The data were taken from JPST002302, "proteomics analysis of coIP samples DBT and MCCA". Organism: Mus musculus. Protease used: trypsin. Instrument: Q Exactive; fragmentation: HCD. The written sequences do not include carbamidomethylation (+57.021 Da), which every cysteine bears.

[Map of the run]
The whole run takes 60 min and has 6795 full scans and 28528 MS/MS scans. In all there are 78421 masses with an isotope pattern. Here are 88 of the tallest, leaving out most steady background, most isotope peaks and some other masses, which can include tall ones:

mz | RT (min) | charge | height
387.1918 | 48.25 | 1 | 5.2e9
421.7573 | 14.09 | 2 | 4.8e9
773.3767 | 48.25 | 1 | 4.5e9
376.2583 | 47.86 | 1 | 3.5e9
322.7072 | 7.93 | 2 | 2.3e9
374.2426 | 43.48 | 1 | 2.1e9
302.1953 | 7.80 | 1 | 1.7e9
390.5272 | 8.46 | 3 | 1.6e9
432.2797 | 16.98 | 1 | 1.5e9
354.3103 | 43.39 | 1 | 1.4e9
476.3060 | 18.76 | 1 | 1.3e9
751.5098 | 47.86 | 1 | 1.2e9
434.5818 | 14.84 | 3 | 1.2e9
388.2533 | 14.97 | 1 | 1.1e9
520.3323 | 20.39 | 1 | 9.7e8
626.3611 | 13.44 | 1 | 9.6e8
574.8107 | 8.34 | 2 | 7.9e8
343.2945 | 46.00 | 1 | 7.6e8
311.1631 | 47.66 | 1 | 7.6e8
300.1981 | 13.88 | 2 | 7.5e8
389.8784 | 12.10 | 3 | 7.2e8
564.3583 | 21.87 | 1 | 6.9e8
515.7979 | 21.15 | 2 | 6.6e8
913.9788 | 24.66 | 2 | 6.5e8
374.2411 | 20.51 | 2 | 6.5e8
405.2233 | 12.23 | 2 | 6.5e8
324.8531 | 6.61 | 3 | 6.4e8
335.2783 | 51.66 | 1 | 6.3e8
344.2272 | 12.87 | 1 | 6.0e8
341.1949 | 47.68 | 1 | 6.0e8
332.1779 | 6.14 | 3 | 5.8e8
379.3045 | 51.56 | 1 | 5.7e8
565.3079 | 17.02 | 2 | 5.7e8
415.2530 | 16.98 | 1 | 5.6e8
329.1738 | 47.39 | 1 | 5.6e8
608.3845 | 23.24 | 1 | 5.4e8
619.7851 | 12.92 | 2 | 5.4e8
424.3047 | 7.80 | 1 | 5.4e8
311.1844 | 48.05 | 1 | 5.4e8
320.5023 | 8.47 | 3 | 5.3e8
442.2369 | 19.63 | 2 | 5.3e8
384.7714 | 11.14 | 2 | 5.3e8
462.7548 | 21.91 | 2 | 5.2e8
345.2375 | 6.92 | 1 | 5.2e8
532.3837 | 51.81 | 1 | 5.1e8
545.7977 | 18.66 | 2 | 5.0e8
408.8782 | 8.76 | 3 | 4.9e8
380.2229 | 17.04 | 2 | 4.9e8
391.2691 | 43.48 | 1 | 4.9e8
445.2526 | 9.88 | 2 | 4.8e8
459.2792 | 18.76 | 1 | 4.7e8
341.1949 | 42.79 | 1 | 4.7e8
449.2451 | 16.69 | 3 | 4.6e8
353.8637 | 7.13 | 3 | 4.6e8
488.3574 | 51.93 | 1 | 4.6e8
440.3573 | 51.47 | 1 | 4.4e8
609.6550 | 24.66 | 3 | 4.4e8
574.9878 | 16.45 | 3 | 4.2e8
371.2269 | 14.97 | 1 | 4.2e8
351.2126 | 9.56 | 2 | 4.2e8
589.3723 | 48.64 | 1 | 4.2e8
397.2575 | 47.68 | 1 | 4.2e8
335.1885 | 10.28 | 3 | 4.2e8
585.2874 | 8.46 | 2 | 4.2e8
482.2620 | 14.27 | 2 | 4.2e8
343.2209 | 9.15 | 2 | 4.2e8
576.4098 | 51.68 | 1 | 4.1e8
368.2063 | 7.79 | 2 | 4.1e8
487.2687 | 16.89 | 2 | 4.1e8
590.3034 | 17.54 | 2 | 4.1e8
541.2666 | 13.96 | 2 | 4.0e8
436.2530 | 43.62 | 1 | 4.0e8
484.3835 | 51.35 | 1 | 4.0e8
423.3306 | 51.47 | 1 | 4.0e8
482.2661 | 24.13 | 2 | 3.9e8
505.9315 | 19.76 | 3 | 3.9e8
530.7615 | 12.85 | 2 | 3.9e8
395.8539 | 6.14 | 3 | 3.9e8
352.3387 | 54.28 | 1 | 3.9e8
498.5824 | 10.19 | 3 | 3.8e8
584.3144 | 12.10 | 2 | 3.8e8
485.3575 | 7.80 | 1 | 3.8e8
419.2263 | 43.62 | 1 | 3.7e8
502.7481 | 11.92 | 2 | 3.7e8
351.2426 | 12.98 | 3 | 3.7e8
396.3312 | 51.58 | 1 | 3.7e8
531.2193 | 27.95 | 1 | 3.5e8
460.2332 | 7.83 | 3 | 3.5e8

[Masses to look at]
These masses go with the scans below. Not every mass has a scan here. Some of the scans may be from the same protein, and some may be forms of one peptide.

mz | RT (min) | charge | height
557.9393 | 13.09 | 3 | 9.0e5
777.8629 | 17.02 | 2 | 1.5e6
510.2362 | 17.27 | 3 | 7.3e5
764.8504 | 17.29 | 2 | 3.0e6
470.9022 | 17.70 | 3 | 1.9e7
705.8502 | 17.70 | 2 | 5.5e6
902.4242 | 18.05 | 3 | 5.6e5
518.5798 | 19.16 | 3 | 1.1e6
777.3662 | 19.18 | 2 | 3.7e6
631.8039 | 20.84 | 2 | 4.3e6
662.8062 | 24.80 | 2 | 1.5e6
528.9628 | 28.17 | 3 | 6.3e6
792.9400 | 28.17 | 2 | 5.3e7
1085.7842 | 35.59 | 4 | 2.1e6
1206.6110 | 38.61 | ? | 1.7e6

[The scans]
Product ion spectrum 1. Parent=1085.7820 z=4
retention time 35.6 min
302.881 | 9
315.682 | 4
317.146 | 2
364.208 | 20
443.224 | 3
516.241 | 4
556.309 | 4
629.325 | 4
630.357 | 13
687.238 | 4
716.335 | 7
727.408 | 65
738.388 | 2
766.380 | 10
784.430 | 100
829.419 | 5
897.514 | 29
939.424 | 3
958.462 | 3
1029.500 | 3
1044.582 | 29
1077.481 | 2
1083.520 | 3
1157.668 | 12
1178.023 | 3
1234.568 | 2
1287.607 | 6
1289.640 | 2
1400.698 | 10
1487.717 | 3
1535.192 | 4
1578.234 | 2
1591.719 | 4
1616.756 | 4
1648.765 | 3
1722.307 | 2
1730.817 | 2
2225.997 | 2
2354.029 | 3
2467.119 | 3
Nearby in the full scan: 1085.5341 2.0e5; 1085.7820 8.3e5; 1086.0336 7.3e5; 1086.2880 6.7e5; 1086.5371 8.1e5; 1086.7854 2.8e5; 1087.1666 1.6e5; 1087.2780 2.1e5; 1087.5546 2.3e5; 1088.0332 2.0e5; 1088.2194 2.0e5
Top candidate: SSAAQAIHPGYGFLSENM[Oxidation]EFAELCKQEGIIFIGPPSSAIR as its M+1 isotope
Probability correct: 75%
Close rivals: SSAAQAIHPGYGFLSENM[Oxidation]EFAELCKQ[Deamidated]EGIIFIGPPSSAIR (10%); another sequence or form (15%)
A deamidated peptide is hard to tell from a heavier isotope of the unmodified one.
From: Methylcrotonoyl-CoA carboxylase subunit alpha, mitochondrial (Mccc1, Q99MR8)
Annotated peaks, assuming the first:
302.881 | 9 [?]
315.682 | 4 [y6++]
317.146 | 2 [b4]
364.208 | 20 [y7++]
443.224 | 3 [KQEG internal]
516.241 | 4 [b6]
556.309 | 4 [?]
629.325 | 4 [b7]
630.357 | 13 [y6]
687.238 | 4 [?]
716.335 | 7 [?]
727.408 | 65 [y7]
738.388 | 2 [a8]
766.380 | 10 [b8]
784.430 | 100 [y8]
829.419 | 5 [?]
897.514 | 29 [y9]
939.424 | 3 [b18++]
958.462 | 3 [?]
1029.500 | 3 [?]
1044.582 | 29 [y10]
1077.481 | 2 [b20++]
1083.520 | 3 [b11]
1157.668 | 12 [y11]
1178.023 | 3 [?]
1234.568 | 2 [?]
1287.607 | 6 [b13]
1289.640 | 2 [?]
1400.698 | 10 [b14]
1487.717 | 3 [b15]
1535.192 | 4 [b28++]
1578.234 | 2 [?]
1591.719 | 4 [b29++]
1616.756 | 4 [b16]
1648.765 | 3 [?]
1722.307 | 2 [?]
1730.817 | 2 [b17]
2225.997 | 2 [?]
2354.029 | 3 [b22]
2467.119 | 3 [b23]

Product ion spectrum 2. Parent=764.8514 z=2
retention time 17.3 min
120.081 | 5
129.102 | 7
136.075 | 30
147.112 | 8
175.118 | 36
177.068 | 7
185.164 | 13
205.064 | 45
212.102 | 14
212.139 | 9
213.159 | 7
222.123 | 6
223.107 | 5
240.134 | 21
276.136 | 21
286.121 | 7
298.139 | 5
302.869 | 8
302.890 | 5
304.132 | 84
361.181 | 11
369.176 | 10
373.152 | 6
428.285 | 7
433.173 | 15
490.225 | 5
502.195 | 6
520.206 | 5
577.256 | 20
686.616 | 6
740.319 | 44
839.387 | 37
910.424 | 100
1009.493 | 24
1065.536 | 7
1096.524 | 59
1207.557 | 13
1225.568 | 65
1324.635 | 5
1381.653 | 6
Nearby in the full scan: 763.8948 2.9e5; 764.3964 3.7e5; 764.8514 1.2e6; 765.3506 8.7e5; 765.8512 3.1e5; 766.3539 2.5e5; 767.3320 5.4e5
Top candidate: M[Oxidation]GVQ[Deamidated]SVAVYSEADR
Probability correct: 99%
From: Methylcrotonoyl-CoA carboxylase subunit alpha, mitochondrial (Mccc1, Q99MR8)
Annotated peaks:
120.081 | 5 [?]
129.102 | 7 [?]
136.075 | 30 [immonium Y]
147.112 | 8 [?]
175.118 | 36 [y1]
177.068 | 7 [a2]
185.164 | 13 [?]
205.064 | 45 [b2]
212.102 | 14 [?]
212.139 | 9 [?]
213.159 | 7 [?]
222.123 | 6 [?]
223.107 | 5 [?]
240.134 | 21 [b3-CH4SO]
276.136 | 21 [a3]
286.121 | 7 [b3-H2O]
298.139 | 5 [?]
302.869 | 8 [?]
302.890 | 5 [?]
304.132 | 84 [b3]
361.181 | 11 [y3]
369.176 | 10 [b4-CH4SO]
373.152 | 6 [?]
428.285 | 7 [?]
433.173 | 15 [b4]
490.225 | 5 [y4]
502.195 | 6 [b5-H2O]
520.206 | 5 [b5]
577.256 | 20 [y5]
686.616 | 6 [?]
740.319 | 44 [y6]
839.387 | 37 [y7]
910.424 | 100 [y8]
1009.493 | 24 [y9]
1065.536 | 7 [?]
1096.524 | 59 [y10]
1207.557 | 13 [y11-H2O]
1225.568 | 65 [y11]
1324.635 | 5 [y12]
1381.653 | 6 [y13]

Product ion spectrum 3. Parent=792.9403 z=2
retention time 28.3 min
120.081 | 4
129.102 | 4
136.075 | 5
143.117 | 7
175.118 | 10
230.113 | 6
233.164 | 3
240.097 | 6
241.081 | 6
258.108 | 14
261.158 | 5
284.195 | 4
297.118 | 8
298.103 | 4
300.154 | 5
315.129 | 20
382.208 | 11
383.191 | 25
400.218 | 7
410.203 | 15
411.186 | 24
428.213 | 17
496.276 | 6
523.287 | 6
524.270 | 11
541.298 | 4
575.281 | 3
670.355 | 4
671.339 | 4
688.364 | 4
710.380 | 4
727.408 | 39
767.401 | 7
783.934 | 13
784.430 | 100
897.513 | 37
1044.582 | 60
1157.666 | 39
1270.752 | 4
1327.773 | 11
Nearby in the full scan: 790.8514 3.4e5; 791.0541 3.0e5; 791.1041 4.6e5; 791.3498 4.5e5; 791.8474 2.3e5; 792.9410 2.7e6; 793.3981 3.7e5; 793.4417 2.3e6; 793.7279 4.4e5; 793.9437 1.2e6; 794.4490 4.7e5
Top candidate: QEGIIFIGPPSSAIR
Probability correct: 99%
From: Methylcrotonoyl-CoA carboxylase subunit alpha, mitochondrial (Mccc1, Q99MR8)
Annotated peaks:
120.081 | 4 [immonium F]
129.102 | 4 [?]
136.075 | 5 [?]
143.117 | 7 [?]
175.118 | 10 [y1]
230.113 | 6 [a2]
233.164 | 3 [IF-CO internal]
240.097 | 6 [b2-H2O]
241.081 | 6 [b2-NH3]
258.108 | 14 [b2]
261.158 | 5 [IF internal]
284.195 | 4 [GII internal]
297.118 | 8 [b3-H2O]
298.103 | 4 [b3-NH3]
300.154 | 5 [EGI internal]
315.129 | 20 [b3]
382.208 | 11 [?]
383.191 | 25 [?]
400.218 | 7 [a4]
410.203 | 15 [b4-H2O]
411.186 | 24 [b4-NH3]
428.213 | 17 [b4]
496.276 | 6 [?]
523.287 | 6 [b5-H2O]
524.270 | 11 [b5-NH3]
541.298 | 4 [b5]
575.281 | 3 [?]
670.355 | 4 [b6-H2O]
671.339 | 4 [b6-NH3]
688.364 | 4 [b6]
710.380 | 4 [y7-NH3]
727.408 | 39 [y7]
767.401 | 7 [y8-NH3]
783.934 | 13 [precursor-H2O++]
784.430 | 100 [y8]
897.513 | 37 [y9]
1044.582 | 60 [y10]
1157.666 | 39 [y11]
1270.752 | 4 [y12]
1327.773 | 11 [y13]

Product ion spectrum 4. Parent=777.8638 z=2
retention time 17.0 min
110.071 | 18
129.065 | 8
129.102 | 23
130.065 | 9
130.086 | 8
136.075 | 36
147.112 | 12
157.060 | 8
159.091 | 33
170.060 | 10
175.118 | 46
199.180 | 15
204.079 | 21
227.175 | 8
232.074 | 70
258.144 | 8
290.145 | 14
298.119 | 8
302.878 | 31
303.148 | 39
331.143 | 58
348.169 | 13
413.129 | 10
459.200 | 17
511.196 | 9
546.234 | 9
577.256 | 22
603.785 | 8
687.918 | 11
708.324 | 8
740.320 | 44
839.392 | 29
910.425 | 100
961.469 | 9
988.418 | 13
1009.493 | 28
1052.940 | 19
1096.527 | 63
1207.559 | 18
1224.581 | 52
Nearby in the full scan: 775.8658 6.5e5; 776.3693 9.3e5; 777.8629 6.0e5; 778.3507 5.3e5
Relative to scan 2, this peptide measures about 26.02 Da heavier. Shared peaks include that scan's y1, y5, y6, y7, y8, y9 and y10. Shifted by that mass: scan 2's b4 to 459.200, b5 to 546.234.
Top candidate: [Carbamyl]-MGVQSVAVYSEADR
Probability correct: 85%
Close rivals: another sequence or form (15%)
From: Methylcrotonoyl-CoA carboxylase subunit alpha, mitochondrial (Mccc1, Q99MR8)
Annotated peaks:
110.071 | 18 [?]
129.065 | 8 [?]
129.102 | 23 [?]
130.065 | 9 [?]
130.086 | 8 [?]
136.075 | 36 [immonium Y]
147.112 | 12 [?]
157.060 | 8 [?]
159.091 | 33 [?]
170.060 | 10 [?]
175.118 | 46 [y1]
199.180 | 15 [?]
204.079 | 21 [a2]
227.175 | 8 [?]
232.074 | 70 [b2]
258.144 | 8 [SVA internal]
290.145 | 14 [y2]
298.119 | 8 [?]
302.878 | 31 [?]
303.148 | 39 [a3]
331.143 | 58 [b3]
348.169 | 13 [?]
413.129 | 10 [?]
459.200 | 17 [b4]
511.196 | 9 [?]
546.234 | 9 [b5]
577.256 | 22 [y5]
603.785 | 8 [y11-H2O++]
687.918 | 11 [?]
708.324 | 8 [?]
740.320 | 44 [y6]
839.392 | 29 [y7]
910.425 | 100 [y8]
961.469 | 9 [?]
988.418 | 13 [?]
1009.493 | 28 [y9]
1052.940 | 19 [?]
1096.527 | 63 [y10]
1207.559 | 18 [y11-NH3]
1224.581 | 52 [y11]

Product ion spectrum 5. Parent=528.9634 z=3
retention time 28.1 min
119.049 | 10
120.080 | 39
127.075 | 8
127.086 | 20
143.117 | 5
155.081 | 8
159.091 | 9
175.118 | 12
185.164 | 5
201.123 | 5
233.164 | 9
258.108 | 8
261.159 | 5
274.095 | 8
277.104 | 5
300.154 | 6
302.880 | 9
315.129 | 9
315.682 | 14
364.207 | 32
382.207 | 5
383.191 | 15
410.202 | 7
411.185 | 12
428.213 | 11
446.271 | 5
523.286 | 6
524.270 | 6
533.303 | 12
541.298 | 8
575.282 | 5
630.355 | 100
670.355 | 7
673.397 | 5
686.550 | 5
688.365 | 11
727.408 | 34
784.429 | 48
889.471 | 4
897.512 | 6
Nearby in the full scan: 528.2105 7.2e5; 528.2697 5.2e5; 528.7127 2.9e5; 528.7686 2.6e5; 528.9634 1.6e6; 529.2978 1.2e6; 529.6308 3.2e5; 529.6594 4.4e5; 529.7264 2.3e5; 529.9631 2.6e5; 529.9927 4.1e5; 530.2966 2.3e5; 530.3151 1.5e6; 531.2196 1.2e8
The same neutral mass as scan 3, in a different charge state and at about the same time. Shared peaks include that scan's b3, b4, b5, b6, y1, y7, y8 and y9.
Top candidate: QEGIIFIGPPSSAIR
Probability correct: 99%
From: Methylcrotonoyl-CoA carboxylase subunit alpha, mitochondrial (Mccc1, Q99MR8)
Annotated peaks:
119.049 | 10 [?]
120.080 | 39 [immonium F]
127.075 | 8 [?]
127.086 | 20 [GP-CO internal]
143.117 | 5 [?]
155.081 | 8 [GP internal]
159.091 | 9 [?]
175.118 | 12 [y1]
185.164 | 5 [?]
201.123 | 5 [?]
233.164 | 9 [IF-CO internal]
258.108 | 8 [b2]
261.159 | 5 [IF internal]
274.095 | 8 [?]
277.104 | 5 [?]
300.154 | 6 [EGI internal]
302.880 | 9 [?]
315.129 | 9 [b3]
315.682 | 14 [y6++]
364.207 | 32 [y7++]
382.207 | 5 [?]
383.191 | 15 [?]
410.202 | 7 [b4-H2O]
411.185 | 12 [b4-NH3]
428.213 | 11 [b4]
446.271 | 5 [y4]
523.286 | 6 [precursor-NH3+++]
524.270 | 6 [b5-NH3]
533.303 | 12 [y5]
541.298 | 8 [b5]
575.282 | 5 [?]
630.355 | 100 [y6]
670.355 | 7 [b6-H2O]
673.397 | 5 [?]
686.550 | 5 [?]
688.365 | 11 [b6]
727.408 | 34 [y7]
784.429 | 48 [y8]
889.471 | 4 [?]
897.512 | 6 [y9]

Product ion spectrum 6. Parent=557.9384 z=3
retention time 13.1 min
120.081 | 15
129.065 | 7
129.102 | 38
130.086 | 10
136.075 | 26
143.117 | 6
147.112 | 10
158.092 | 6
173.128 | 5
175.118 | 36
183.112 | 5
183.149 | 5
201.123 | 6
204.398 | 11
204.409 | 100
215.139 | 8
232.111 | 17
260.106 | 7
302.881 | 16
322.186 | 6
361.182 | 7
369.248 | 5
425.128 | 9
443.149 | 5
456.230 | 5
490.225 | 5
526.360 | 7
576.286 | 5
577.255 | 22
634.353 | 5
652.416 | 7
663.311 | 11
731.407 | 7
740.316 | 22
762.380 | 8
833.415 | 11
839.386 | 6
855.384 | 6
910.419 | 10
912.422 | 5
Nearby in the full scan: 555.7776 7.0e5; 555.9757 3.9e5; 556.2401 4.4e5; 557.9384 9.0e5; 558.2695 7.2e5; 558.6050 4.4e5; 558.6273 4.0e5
Against scan 4, this peptide measures about 117.08 Da heavier. Shared peaks include scan 4's y1, y5, y6, y7 and y8. Shifted by that mass: scan 4's b5 to 663.311 (b6 here).
Top candidate: KM[Dioxidation]GVQSVAVYSEADR
Probability correct: 80%
Close rivals: another sequence or form (20%)
From: Methylcrotonoyl-CoA carboxylase subunit alpha, mitochondrial (Mccc1, Q99MR8), if the peptide is right
Annotated peaks:
120.081 | 15 [?]
129.065 | 7 [?]
129.102 | 38 [?]
130.086 | 10 [?]
136.075 | 26 [immonium Y]
143.117 | 6 [?]
147.112 | 10 [?]
158.092 | 6 [y1-NH3]
173.128 | 5 [?]
175.118 | 36 [y1]
183.112 | 5 [?]
183.149 | 5 [?]
201.123 | 6 [?]
204.398 | 11 [?]
204.409 | 100 [?]
215.139 | 8 [?]
232.111 | 17 [?]
260.106 | 7 [?]
302.881 | 16 [?]
322.186 | 6 [?]
361.182 | 7 [y3]
369.248 | 5 [?]
425.128 | 9 [?]
443.149 | 5 [?]
456.230 | 5 [?]
490.225 | 5 [y4]
526.360 | 7 [?]
576.286 | 5 [?]
577.255 | 22 [y5]
634.353 | 5 [?]
652.416 | 7 [?]
663.311 | 11 [b6]
731.407 | 7 [?]
740.316 | 22 [y6]
762.380 | 8 [b7]
833.415 | 11 [b8]
839.386 | 6 [y7]
855.384 | 6 [?]
910.419 | 10 [y8]
912.422 | 5 [?]

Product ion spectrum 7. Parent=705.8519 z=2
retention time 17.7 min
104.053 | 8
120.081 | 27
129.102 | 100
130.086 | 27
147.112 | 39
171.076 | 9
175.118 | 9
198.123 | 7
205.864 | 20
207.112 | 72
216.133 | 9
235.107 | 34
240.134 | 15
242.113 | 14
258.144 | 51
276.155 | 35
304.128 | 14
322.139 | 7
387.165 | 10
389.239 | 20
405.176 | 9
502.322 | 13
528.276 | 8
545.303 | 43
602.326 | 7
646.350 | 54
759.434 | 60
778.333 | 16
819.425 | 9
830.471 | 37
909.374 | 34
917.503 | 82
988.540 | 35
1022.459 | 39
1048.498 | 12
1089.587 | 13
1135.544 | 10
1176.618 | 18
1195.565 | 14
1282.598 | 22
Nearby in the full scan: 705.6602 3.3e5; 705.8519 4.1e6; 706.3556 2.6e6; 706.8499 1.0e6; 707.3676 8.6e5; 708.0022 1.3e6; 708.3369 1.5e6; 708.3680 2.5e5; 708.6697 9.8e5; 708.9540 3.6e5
Top candidate: KSFNDDAMLIEK
Probability correct: 99%
From: Methylcrotonoyl-CoA carboxylase subunit alpha, mitochondrial (Mccc1, Q99MR8)
Annotated peaks:
104.053 | 8 [immonium M]
120.081 | 27 [immonium F]
129.102 | 100 [y1-H2O]
130.086 | 27 [y1-NH3]
147.112 | 39 [y1]
171.076 | 9 [?]
175.118 | 9 [?]
198.123 | 7 [b2-H2O]
205.864 | 20 [?]
207.112 | 72 [?]
216.133 | 9 [b2]
235.107 | 34 [?]
240.134 | 15 [?]
242.113 | 14 [?]
258.144 | 51 [y2-H2O]
276.155 | 35 [y2]
304.128 | 14 [?]
322.139 | 7 [?]
387.165 | 10 [?]
389.239 | 20 [y3]
405.176 | 9 [?]
502.322 | 13 [y4]
528.276 | 8 [?]
545.303 | 43 [?]
602.326 | 7 [?]
646.350 | 54 [?]
759.434 | 60 [?]
778.333 | 16 [b7]
819.425 | 9 [y7]
830.471 | 37 [?]
909.374 | 34 [b8]
917.503 | 82 [?]
988.540 | 35 [?]
1022.459 | 39 [b9]
1048.498 | 12 [y9]
1089.587 | 13 [?]
1135.544 | 10 [b10]
1176.618 | 18 [?]
1195.565 | 14 [y10]
1282.598 | 22 [y11]

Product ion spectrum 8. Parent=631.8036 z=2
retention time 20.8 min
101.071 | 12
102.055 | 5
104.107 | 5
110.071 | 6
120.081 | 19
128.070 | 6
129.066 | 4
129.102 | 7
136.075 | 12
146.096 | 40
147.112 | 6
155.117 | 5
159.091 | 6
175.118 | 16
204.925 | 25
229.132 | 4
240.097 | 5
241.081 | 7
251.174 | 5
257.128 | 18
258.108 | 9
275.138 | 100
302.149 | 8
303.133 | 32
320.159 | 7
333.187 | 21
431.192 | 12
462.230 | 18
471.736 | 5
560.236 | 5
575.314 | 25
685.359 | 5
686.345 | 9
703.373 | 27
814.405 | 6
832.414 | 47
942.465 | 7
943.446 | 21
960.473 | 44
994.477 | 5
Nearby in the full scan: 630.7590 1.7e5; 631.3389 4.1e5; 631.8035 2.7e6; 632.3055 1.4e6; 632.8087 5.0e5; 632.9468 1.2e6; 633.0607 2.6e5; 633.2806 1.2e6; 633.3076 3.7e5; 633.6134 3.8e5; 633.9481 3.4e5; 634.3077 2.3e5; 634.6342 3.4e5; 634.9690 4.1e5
Top candidate: [Delta:H(2)C(2)]-EFQEQLESAR
Probability correct: 90%
From: Methylcrotonoyl-CoA carboxylase subunit alpha, mitochondrial (Mccc1, Q99MR8)
Annotated peaks:
101.071 | 12 [immonium Q]
102.055 | 5 [immonium E]
104.107 | 5 [?]
110.071 | 6 [?]
120.081 | 19 [immonium F]
128.070 | 6 [a1]
129.066 | 4 [?]
129.102 | 7 [?]
136.075 | 12 [?]
146.096 | 40 [?]
147.112 | 6 [?]
155.117 | 5 [?]
159.091 | 6 [?]
175.118 | 16 [y1]
204.925 | 25 [?]
229.132 | 4 [y2-NH3]
240.097 | 5 [QE-H2O internal]
241.081 | 7 [?]
251.174 | 5 [?]
257.128 | 18 [?]
258.108 | 9 [QE internal]
275.138 | 100 [a2]
302.149 | 8 [?]
303.133 | 32 [b2]
320.159 | 7 [?]
333.187 | 21 [y3]
431.192 | 12 [b3]
462.230 | 18 [y4]
471.736 | 5 [y8-H2O++]
560.236 | 5 [b4]
575.314 | 25 [y5]
685.359 | 5 [y6-H2O]
686.345 | 9 [y6-NH3]
703.373 | 27 [y6]
814.405 | 6 [y7-H2O]
832.414 | 47 [y7]
942.465 | 7 [y8-H2O]
943.446 | 21 [y8-NH3]
960.473 | 44 [y8]
994.477 | 5 [?]

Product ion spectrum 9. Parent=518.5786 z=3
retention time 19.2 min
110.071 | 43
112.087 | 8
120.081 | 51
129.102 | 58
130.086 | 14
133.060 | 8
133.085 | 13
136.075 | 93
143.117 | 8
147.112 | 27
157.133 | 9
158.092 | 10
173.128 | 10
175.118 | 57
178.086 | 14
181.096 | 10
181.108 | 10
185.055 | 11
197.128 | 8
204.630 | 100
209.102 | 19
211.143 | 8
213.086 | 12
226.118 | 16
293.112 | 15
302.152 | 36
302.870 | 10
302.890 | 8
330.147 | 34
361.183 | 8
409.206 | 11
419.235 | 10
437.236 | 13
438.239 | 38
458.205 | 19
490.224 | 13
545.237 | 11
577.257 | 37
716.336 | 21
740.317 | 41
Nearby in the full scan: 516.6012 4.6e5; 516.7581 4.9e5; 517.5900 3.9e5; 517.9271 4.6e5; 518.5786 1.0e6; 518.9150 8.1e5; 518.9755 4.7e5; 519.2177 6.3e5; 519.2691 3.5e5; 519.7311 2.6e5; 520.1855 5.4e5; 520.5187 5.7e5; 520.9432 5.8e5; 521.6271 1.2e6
Against scan 4, this peptide measures about 1.00 Da lighter. The peaks in common include that scan's y1, y5 and y6. Moved by the same mass: that scan's b3 to 330.147, b4 to 458.205, b5 to 545.237.
Top candidate: [Acetyl]-MGVQSVAVYSEADR
Probability correct: 99%
From: Methylcrotonoyl-CoA carboxylase subunit alpha, mitochondrial (Mccc1, Q99MR8)
Annotated peaks:
110.071 | 43 [?]
112.087 | 8 [immonium R-NH3]
120.081 | 51 [?]
129.102 | 58 [?]
130.086 | 14 [?]
133.060 | 8 [?]
133.085 | 13 [?]
136.075 | 93 [immonium Y]
143.117 | 8 [?]
147.112 | 27 [?]
157.133 | 9 [?]
158.092 | 10 [y1-NH3]
173.128 | 10 [?]
175.118 | 57 [y1]
178.086 | 14 [?]
181.096 | 10 [y3++]
181.108 | 10 [?]
185.055 | 11 [?]
197.128 | 8 [?]
204.630 | 100 [?]
209.102 | 19 [?]
211.143 | 8 [?]
213.086 | 12 [?]
226.118 | 16 [?]
293.112 | 15 [?]
302.152 | 36 [a3]
302.870 | 10 [?]
302.890 | 8 [?]
330.147 | 34 [b3]
361.183 | 8 [y3]
409.206 | 11 [?]
419.235 | 10 [?]
437.236 | 13 [?]
438.239 | 38 [?]
458.205 | 19 [b4]
490.224 | 13 [y4]
545.237 | 11 [b5]
577.257 | 37 [y5]
716.336 | 21 [?]
740.317 | 41 [y6]

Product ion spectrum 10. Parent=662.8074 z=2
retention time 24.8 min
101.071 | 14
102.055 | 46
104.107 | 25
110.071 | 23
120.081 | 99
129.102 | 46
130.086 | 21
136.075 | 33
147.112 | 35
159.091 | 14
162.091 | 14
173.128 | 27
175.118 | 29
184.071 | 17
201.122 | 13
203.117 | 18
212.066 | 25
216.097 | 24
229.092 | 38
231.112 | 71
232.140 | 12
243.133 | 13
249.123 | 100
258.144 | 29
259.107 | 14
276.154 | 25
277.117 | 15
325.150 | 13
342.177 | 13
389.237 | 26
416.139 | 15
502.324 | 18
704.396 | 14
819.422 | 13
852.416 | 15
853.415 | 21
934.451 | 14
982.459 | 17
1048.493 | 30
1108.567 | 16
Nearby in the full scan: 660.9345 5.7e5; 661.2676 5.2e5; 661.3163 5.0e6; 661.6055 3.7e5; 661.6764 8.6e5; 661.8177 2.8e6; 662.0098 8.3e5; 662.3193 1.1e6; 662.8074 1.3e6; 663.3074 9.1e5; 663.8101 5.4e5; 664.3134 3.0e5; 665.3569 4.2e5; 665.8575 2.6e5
Relative to scan 7, this peptide measures about 86.09 Da lighter. The peaks in common include scan 7's y1, y2, y3, y4, y7 and y9.
Top candidate: [Acetyl]-SFNDDAMLIEK
Probability correct: 85%
Close rivals: another sequence or form (15%)
From: Methylcrotonoyl-CoA carboxylase subunit alpha, mitochondrial (Mccc1, Q99MR8)
Annotated peaks:
101.071 | 14 [?]
102.055 | 46 [a1]
104.107 | 25 [?]
110.071 | 23 [?]
120.081 | 99 [immonium F]
129.102 | 46 [y1-H2O]
130.086 | 21 [y1-NH3]
136.075 | 33 [?]
147.112 | 35 [y1]
159.091 | 14 [?]
162.091 | 14 [?]
173.128 | 27 [?]
175.118 | 29 [?]
184.071 | 17 [?]
201.122 | 13 [?]
203.117 | 18 [?]
212.066 | 25 [?]
216.097 | 24 [?]
229.092 | 38 [?]
231.112 | 71 [?]
232.140 | 12 [?]
243.133 | 13 [IE internal]
249.123 | 100 [a2]
258.144 | 29 [y2-H2O]
259.107 | 14 [b2-H2O]
276.154 | 25 [y2]
277.117 | 15 [b2]
325.150 | 13 [?]
342.177 | 13 [?]
389.237 | 26 [y3]
416.139 | 15 [NDDA internal]
502.324 | 18 [y4]
704.396 | 14 [y6]
819.422 | 13 [y7]
852.416 | 15 [?]
853.415 | 21 [?]
934.451 | 14 [y8]
982.459 | 17 [?]
1048.493 | 30 [y9]
1108.567 | 16 [?]

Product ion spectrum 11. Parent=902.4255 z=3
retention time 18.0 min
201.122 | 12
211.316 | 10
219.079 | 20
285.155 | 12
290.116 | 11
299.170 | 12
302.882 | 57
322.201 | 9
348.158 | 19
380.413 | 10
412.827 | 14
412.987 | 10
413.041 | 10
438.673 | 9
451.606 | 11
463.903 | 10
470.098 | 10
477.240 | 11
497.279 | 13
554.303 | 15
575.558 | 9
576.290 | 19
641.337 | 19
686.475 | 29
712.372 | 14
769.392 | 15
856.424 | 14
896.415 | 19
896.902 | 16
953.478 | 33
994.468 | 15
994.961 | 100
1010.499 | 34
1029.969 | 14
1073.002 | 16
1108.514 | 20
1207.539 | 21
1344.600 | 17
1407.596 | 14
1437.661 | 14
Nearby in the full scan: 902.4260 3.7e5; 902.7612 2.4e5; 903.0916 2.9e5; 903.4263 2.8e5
Top candidate: SIM[Oxidation]AAAGVPVVEGYHGKDQ[Deamidated]SDQCLR
Probability correct: 80%
Close rivals: another sequence or form (20%)
From: Methylcrotonoyl-CoA carboxylase subunit alpha, mitochondrial (Mccc1, Q99MR8), if the peptide is right
Annotated peaks:
201.122 | 12 [b2]
211.316 | 10 [?]
219.079 | 20 [?]
285.155 | 12 [?]
290.116 | 11 [M[Oxidation]AA internal]
299.170 | 12 [AAGV internal]
302.882 | 57 [?]
322.201 | 9 [?]
348.158 | 19 [b3]
380.413 | 10 [?]
412.827 | 14 [?]
412.987 | 10 [?]
413.041 | 10 [?]
438.673 | 9 [?]
451.606 | 11 [?]
463.903 | 10 [?]
470.098 | 10 [?]
477.240 | 11 [?]
497.279 | 13 [?]
554.303 | 15 [?]
575.558 | 9 [?]
576.290 | 19 [y4]
641.337 | 19 [?]
686.475 | 29 [?]
712.372 | 14 [?]
769.392 | 15 [?]
856.424 | 14 [?]
896.415 | 19 [precursor-H2O+++]
896.902 | 16 [y15++]
953.478 | 33 [?]
994.468 | 15 [?]
994.961 | 100 [y17++]
1010.499 | 34 [?]
1029.969 | 14 [?]
1073.002 | 16 [y19++]
1108.514 | 20 [y20++]
1207.539 | 21 [y10]
1344.600 | 17 [y11]
1407.596 | 14 [?]
1437.661 | 14 [?]

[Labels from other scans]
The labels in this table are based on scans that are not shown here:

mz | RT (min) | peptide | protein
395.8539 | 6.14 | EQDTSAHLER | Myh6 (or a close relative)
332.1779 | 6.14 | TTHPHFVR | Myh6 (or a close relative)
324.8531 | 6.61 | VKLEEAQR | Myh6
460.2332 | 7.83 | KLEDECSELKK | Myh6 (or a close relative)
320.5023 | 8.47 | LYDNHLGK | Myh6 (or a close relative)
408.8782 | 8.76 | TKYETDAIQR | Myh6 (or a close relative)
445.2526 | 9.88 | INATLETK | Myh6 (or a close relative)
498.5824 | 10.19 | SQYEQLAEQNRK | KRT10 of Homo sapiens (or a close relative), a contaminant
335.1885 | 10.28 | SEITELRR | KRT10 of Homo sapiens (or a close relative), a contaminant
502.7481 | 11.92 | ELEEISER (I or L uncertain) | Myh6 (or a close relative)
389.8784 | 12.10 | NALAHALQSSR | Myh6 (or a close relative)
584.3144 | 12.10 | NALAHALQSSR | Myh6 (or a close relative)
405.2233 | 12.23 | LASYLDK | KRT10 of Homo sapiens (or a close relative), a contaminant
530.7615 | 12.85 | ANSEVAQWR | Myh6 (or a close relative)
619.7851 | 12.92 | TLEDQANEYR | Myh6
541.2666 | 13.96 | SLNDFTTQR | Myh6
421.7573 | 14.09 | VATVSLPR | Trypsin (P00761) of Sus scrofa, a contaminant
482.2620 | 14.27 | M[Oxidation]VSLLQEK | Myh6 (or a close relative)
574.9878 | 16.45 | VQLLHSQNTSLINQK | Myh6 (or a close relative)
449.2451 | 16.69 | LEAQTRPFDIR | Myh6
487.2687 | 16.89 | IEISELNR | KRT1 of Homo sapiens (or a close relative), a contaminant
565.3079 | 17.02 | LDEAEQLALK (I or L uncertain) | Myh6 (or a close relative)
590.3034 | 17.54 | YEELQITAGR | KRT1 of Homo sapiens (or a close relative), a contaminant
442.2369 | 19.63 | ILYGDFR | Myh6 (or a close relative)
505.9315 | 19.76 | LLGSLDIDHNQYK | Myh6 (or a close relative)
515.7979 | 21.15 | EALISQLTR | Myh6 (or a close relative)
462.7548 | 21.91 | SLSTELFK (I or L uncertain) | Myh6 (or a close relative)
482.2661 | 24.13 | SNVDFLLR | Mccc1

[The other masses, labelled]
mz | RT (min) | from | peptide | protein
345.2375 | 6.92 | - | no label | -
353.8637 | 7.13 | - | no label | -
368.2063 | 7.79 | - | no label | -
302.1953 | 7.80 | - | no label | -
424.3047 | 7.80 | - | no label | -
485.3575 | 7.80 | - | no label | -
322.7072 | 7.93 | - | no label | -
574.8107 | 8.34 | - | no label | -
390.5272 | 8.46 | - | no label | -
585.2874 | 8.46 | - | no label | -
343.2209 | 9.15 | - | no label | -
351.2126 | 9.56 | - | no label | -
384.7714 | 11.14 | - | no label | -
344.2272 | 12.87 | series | likely a PEG-type polymer or detergent, in a series 44.026 Da apart in neutral mass | -
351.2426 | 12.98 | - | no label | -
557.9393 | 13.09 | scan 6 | KM[Dioxidation]GVQSVAVYSEADR (uncertain) | Mccc1, if the peptide is right
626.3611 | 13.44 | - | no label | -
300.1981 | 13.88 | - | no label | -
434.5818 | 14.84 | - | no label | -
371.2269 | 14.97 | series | likely a PEG-type polymer or detergent, in a series 44.026 Da apart in neutral mass | -
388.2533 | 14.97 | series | likely a PEG-type polymer or detergent, in a series 44.026 Da apart in neutral mass | -
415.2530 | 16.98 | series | likely a PEG-type polymer or detergent, in a series 44.026 Da apart in neutral mass | -
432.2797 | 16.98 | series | likely a PEG-type polymer or detergent, in a series 44.026 Da apart in neutral mass | -
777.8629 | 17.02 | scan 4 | [Carbamyl]-MGVQSVAVYSEADR | Mccc1
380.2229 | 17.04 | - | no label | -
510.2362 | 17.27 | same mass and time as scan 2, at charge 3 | M[Oxidation]GVQ[Deamidated]SVAVYSEADR | Mccc1
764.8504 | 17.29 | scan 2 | M[Oxidation]GVQ[Deamidated]SVAVYSEADR | Mccc1
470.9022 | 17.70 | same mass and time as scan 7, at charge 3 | KSFNDDAMLIEK | Mccc1
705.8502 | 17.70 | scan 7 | KSFNDDAMLIEK | Mccc1
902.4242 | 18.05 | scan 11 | SIM[Oxidation]AAAGVPVVEGYHGKDQ[Deamidated]SDQCLR (uncertain) | Mccc1, if the peptide is right
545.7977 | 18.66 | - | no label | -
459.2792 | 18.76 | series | likely a PEG-type polymer or detergent, in a series 44.026 Da apart in neutral mass | -
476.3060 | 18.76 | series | likely a PEG-type polymer or detergent, in a series 44.026 Da apart in neutral mass | -
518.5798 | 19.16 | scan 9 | [Acetyl]-MGVQSVAVYSEADR | Mccc1
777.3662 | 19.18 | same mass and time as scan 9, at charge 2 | [Acetyl]-MGVQSVAVYSEADR | Mccc1
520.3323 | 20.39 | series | likely a PEG-type polymer or detergent, in a series 44.026 Da apart in neutral mass | -
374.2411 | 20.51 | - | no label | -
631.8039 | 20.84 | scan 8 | [Delta:H(2)C(2)]-EFQEQLESAR | Mccc1
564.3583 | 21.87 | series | likely a PEG-type polymer or detergent, in a series 44.026 Da apart in neutral mass | -
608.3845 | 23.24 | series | likely a PEG-type polymer or detergent, in a series 44.026 Da apart in neutral mass | -
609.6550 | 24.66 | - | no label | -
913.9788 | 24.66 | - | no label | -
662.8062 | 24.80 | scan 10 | [Acetyl]-SFNDDAMLIEK | Mccc1
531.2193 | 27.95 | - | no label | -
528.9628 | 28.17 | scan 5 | QEGIIFIGPPSSAIR | Mccc1
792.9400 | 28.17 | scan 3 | QEGIIFIGPPSSAIR | Mccc1
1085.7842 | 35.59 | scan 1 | SSAAQAIHPGYGFLSENM[Oxidation]EFAELCKQEGIIFIGPPSSAIR as its M+1 isotope (uncertain) | Mccc1
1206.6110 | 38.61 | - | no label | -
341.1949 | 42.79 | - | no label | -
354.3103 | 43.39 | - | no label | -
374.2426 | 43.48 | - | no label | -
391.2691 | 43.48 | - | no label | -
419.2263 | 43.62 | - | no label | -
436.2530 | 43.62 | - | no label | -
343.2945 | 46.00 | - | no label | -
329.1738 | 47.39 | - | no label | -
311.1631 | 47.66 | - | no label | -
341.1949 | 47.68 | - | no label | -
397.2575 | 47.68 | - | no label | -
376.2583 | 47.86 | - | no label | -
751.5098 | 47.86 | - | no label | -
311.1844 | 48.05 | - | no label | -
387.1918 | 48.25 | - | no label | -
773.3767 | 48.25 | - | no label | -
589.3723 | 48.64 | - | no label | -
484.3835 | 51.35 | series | likely a PEG-type polymer or detergent, in a series 44.026 Da apart in neutral mass | -
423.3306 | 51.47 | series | likely a PEG-type polymer or detergent, in a series 44.026 Da apart in neutral mass | -
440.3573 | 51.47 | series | likely a PEG-type polymer or detergent, in a series 44.026 Da apart in neutral mass | -
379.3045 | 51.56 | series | likely a PEG-type polymer or detergent, in a series 44.026 Da apart in neutral mass | -
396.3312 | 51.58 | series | likely a PEG-type polymer or detergent, in a series 44.026 Da apart in neutral mass | -
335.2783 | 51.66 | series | likely a PEG-type polymer or detergent, in a series 44.026 Da apart in neutral mass | -
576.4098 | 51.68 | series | likely a PEG-type polymer or detergent, in a series 44.026 Da apart in neutral mass | -
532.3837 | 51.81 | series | likely a PEG-type polymer or detergent, in a series 44.026 Da apart in neutral mass | -
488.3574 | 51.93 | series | likely a PEG-type polymer or detergent, in a series 44.026 Da apart in neutral mass | -
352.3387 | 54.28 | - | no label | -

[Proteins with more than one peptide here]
- Scans 1, 2, 3, 4, 5, 7, 8, 9 and 10: 6 peptides of Methylcrotonoyl-CoA carboxylase subunit alpha, mitochondrial (Mccc1, Q99MR8). These scans cover residues 67-80, 115-154, 219-228 and 233-244 of its 717 residues. Scans 6 and 11 may belong here too.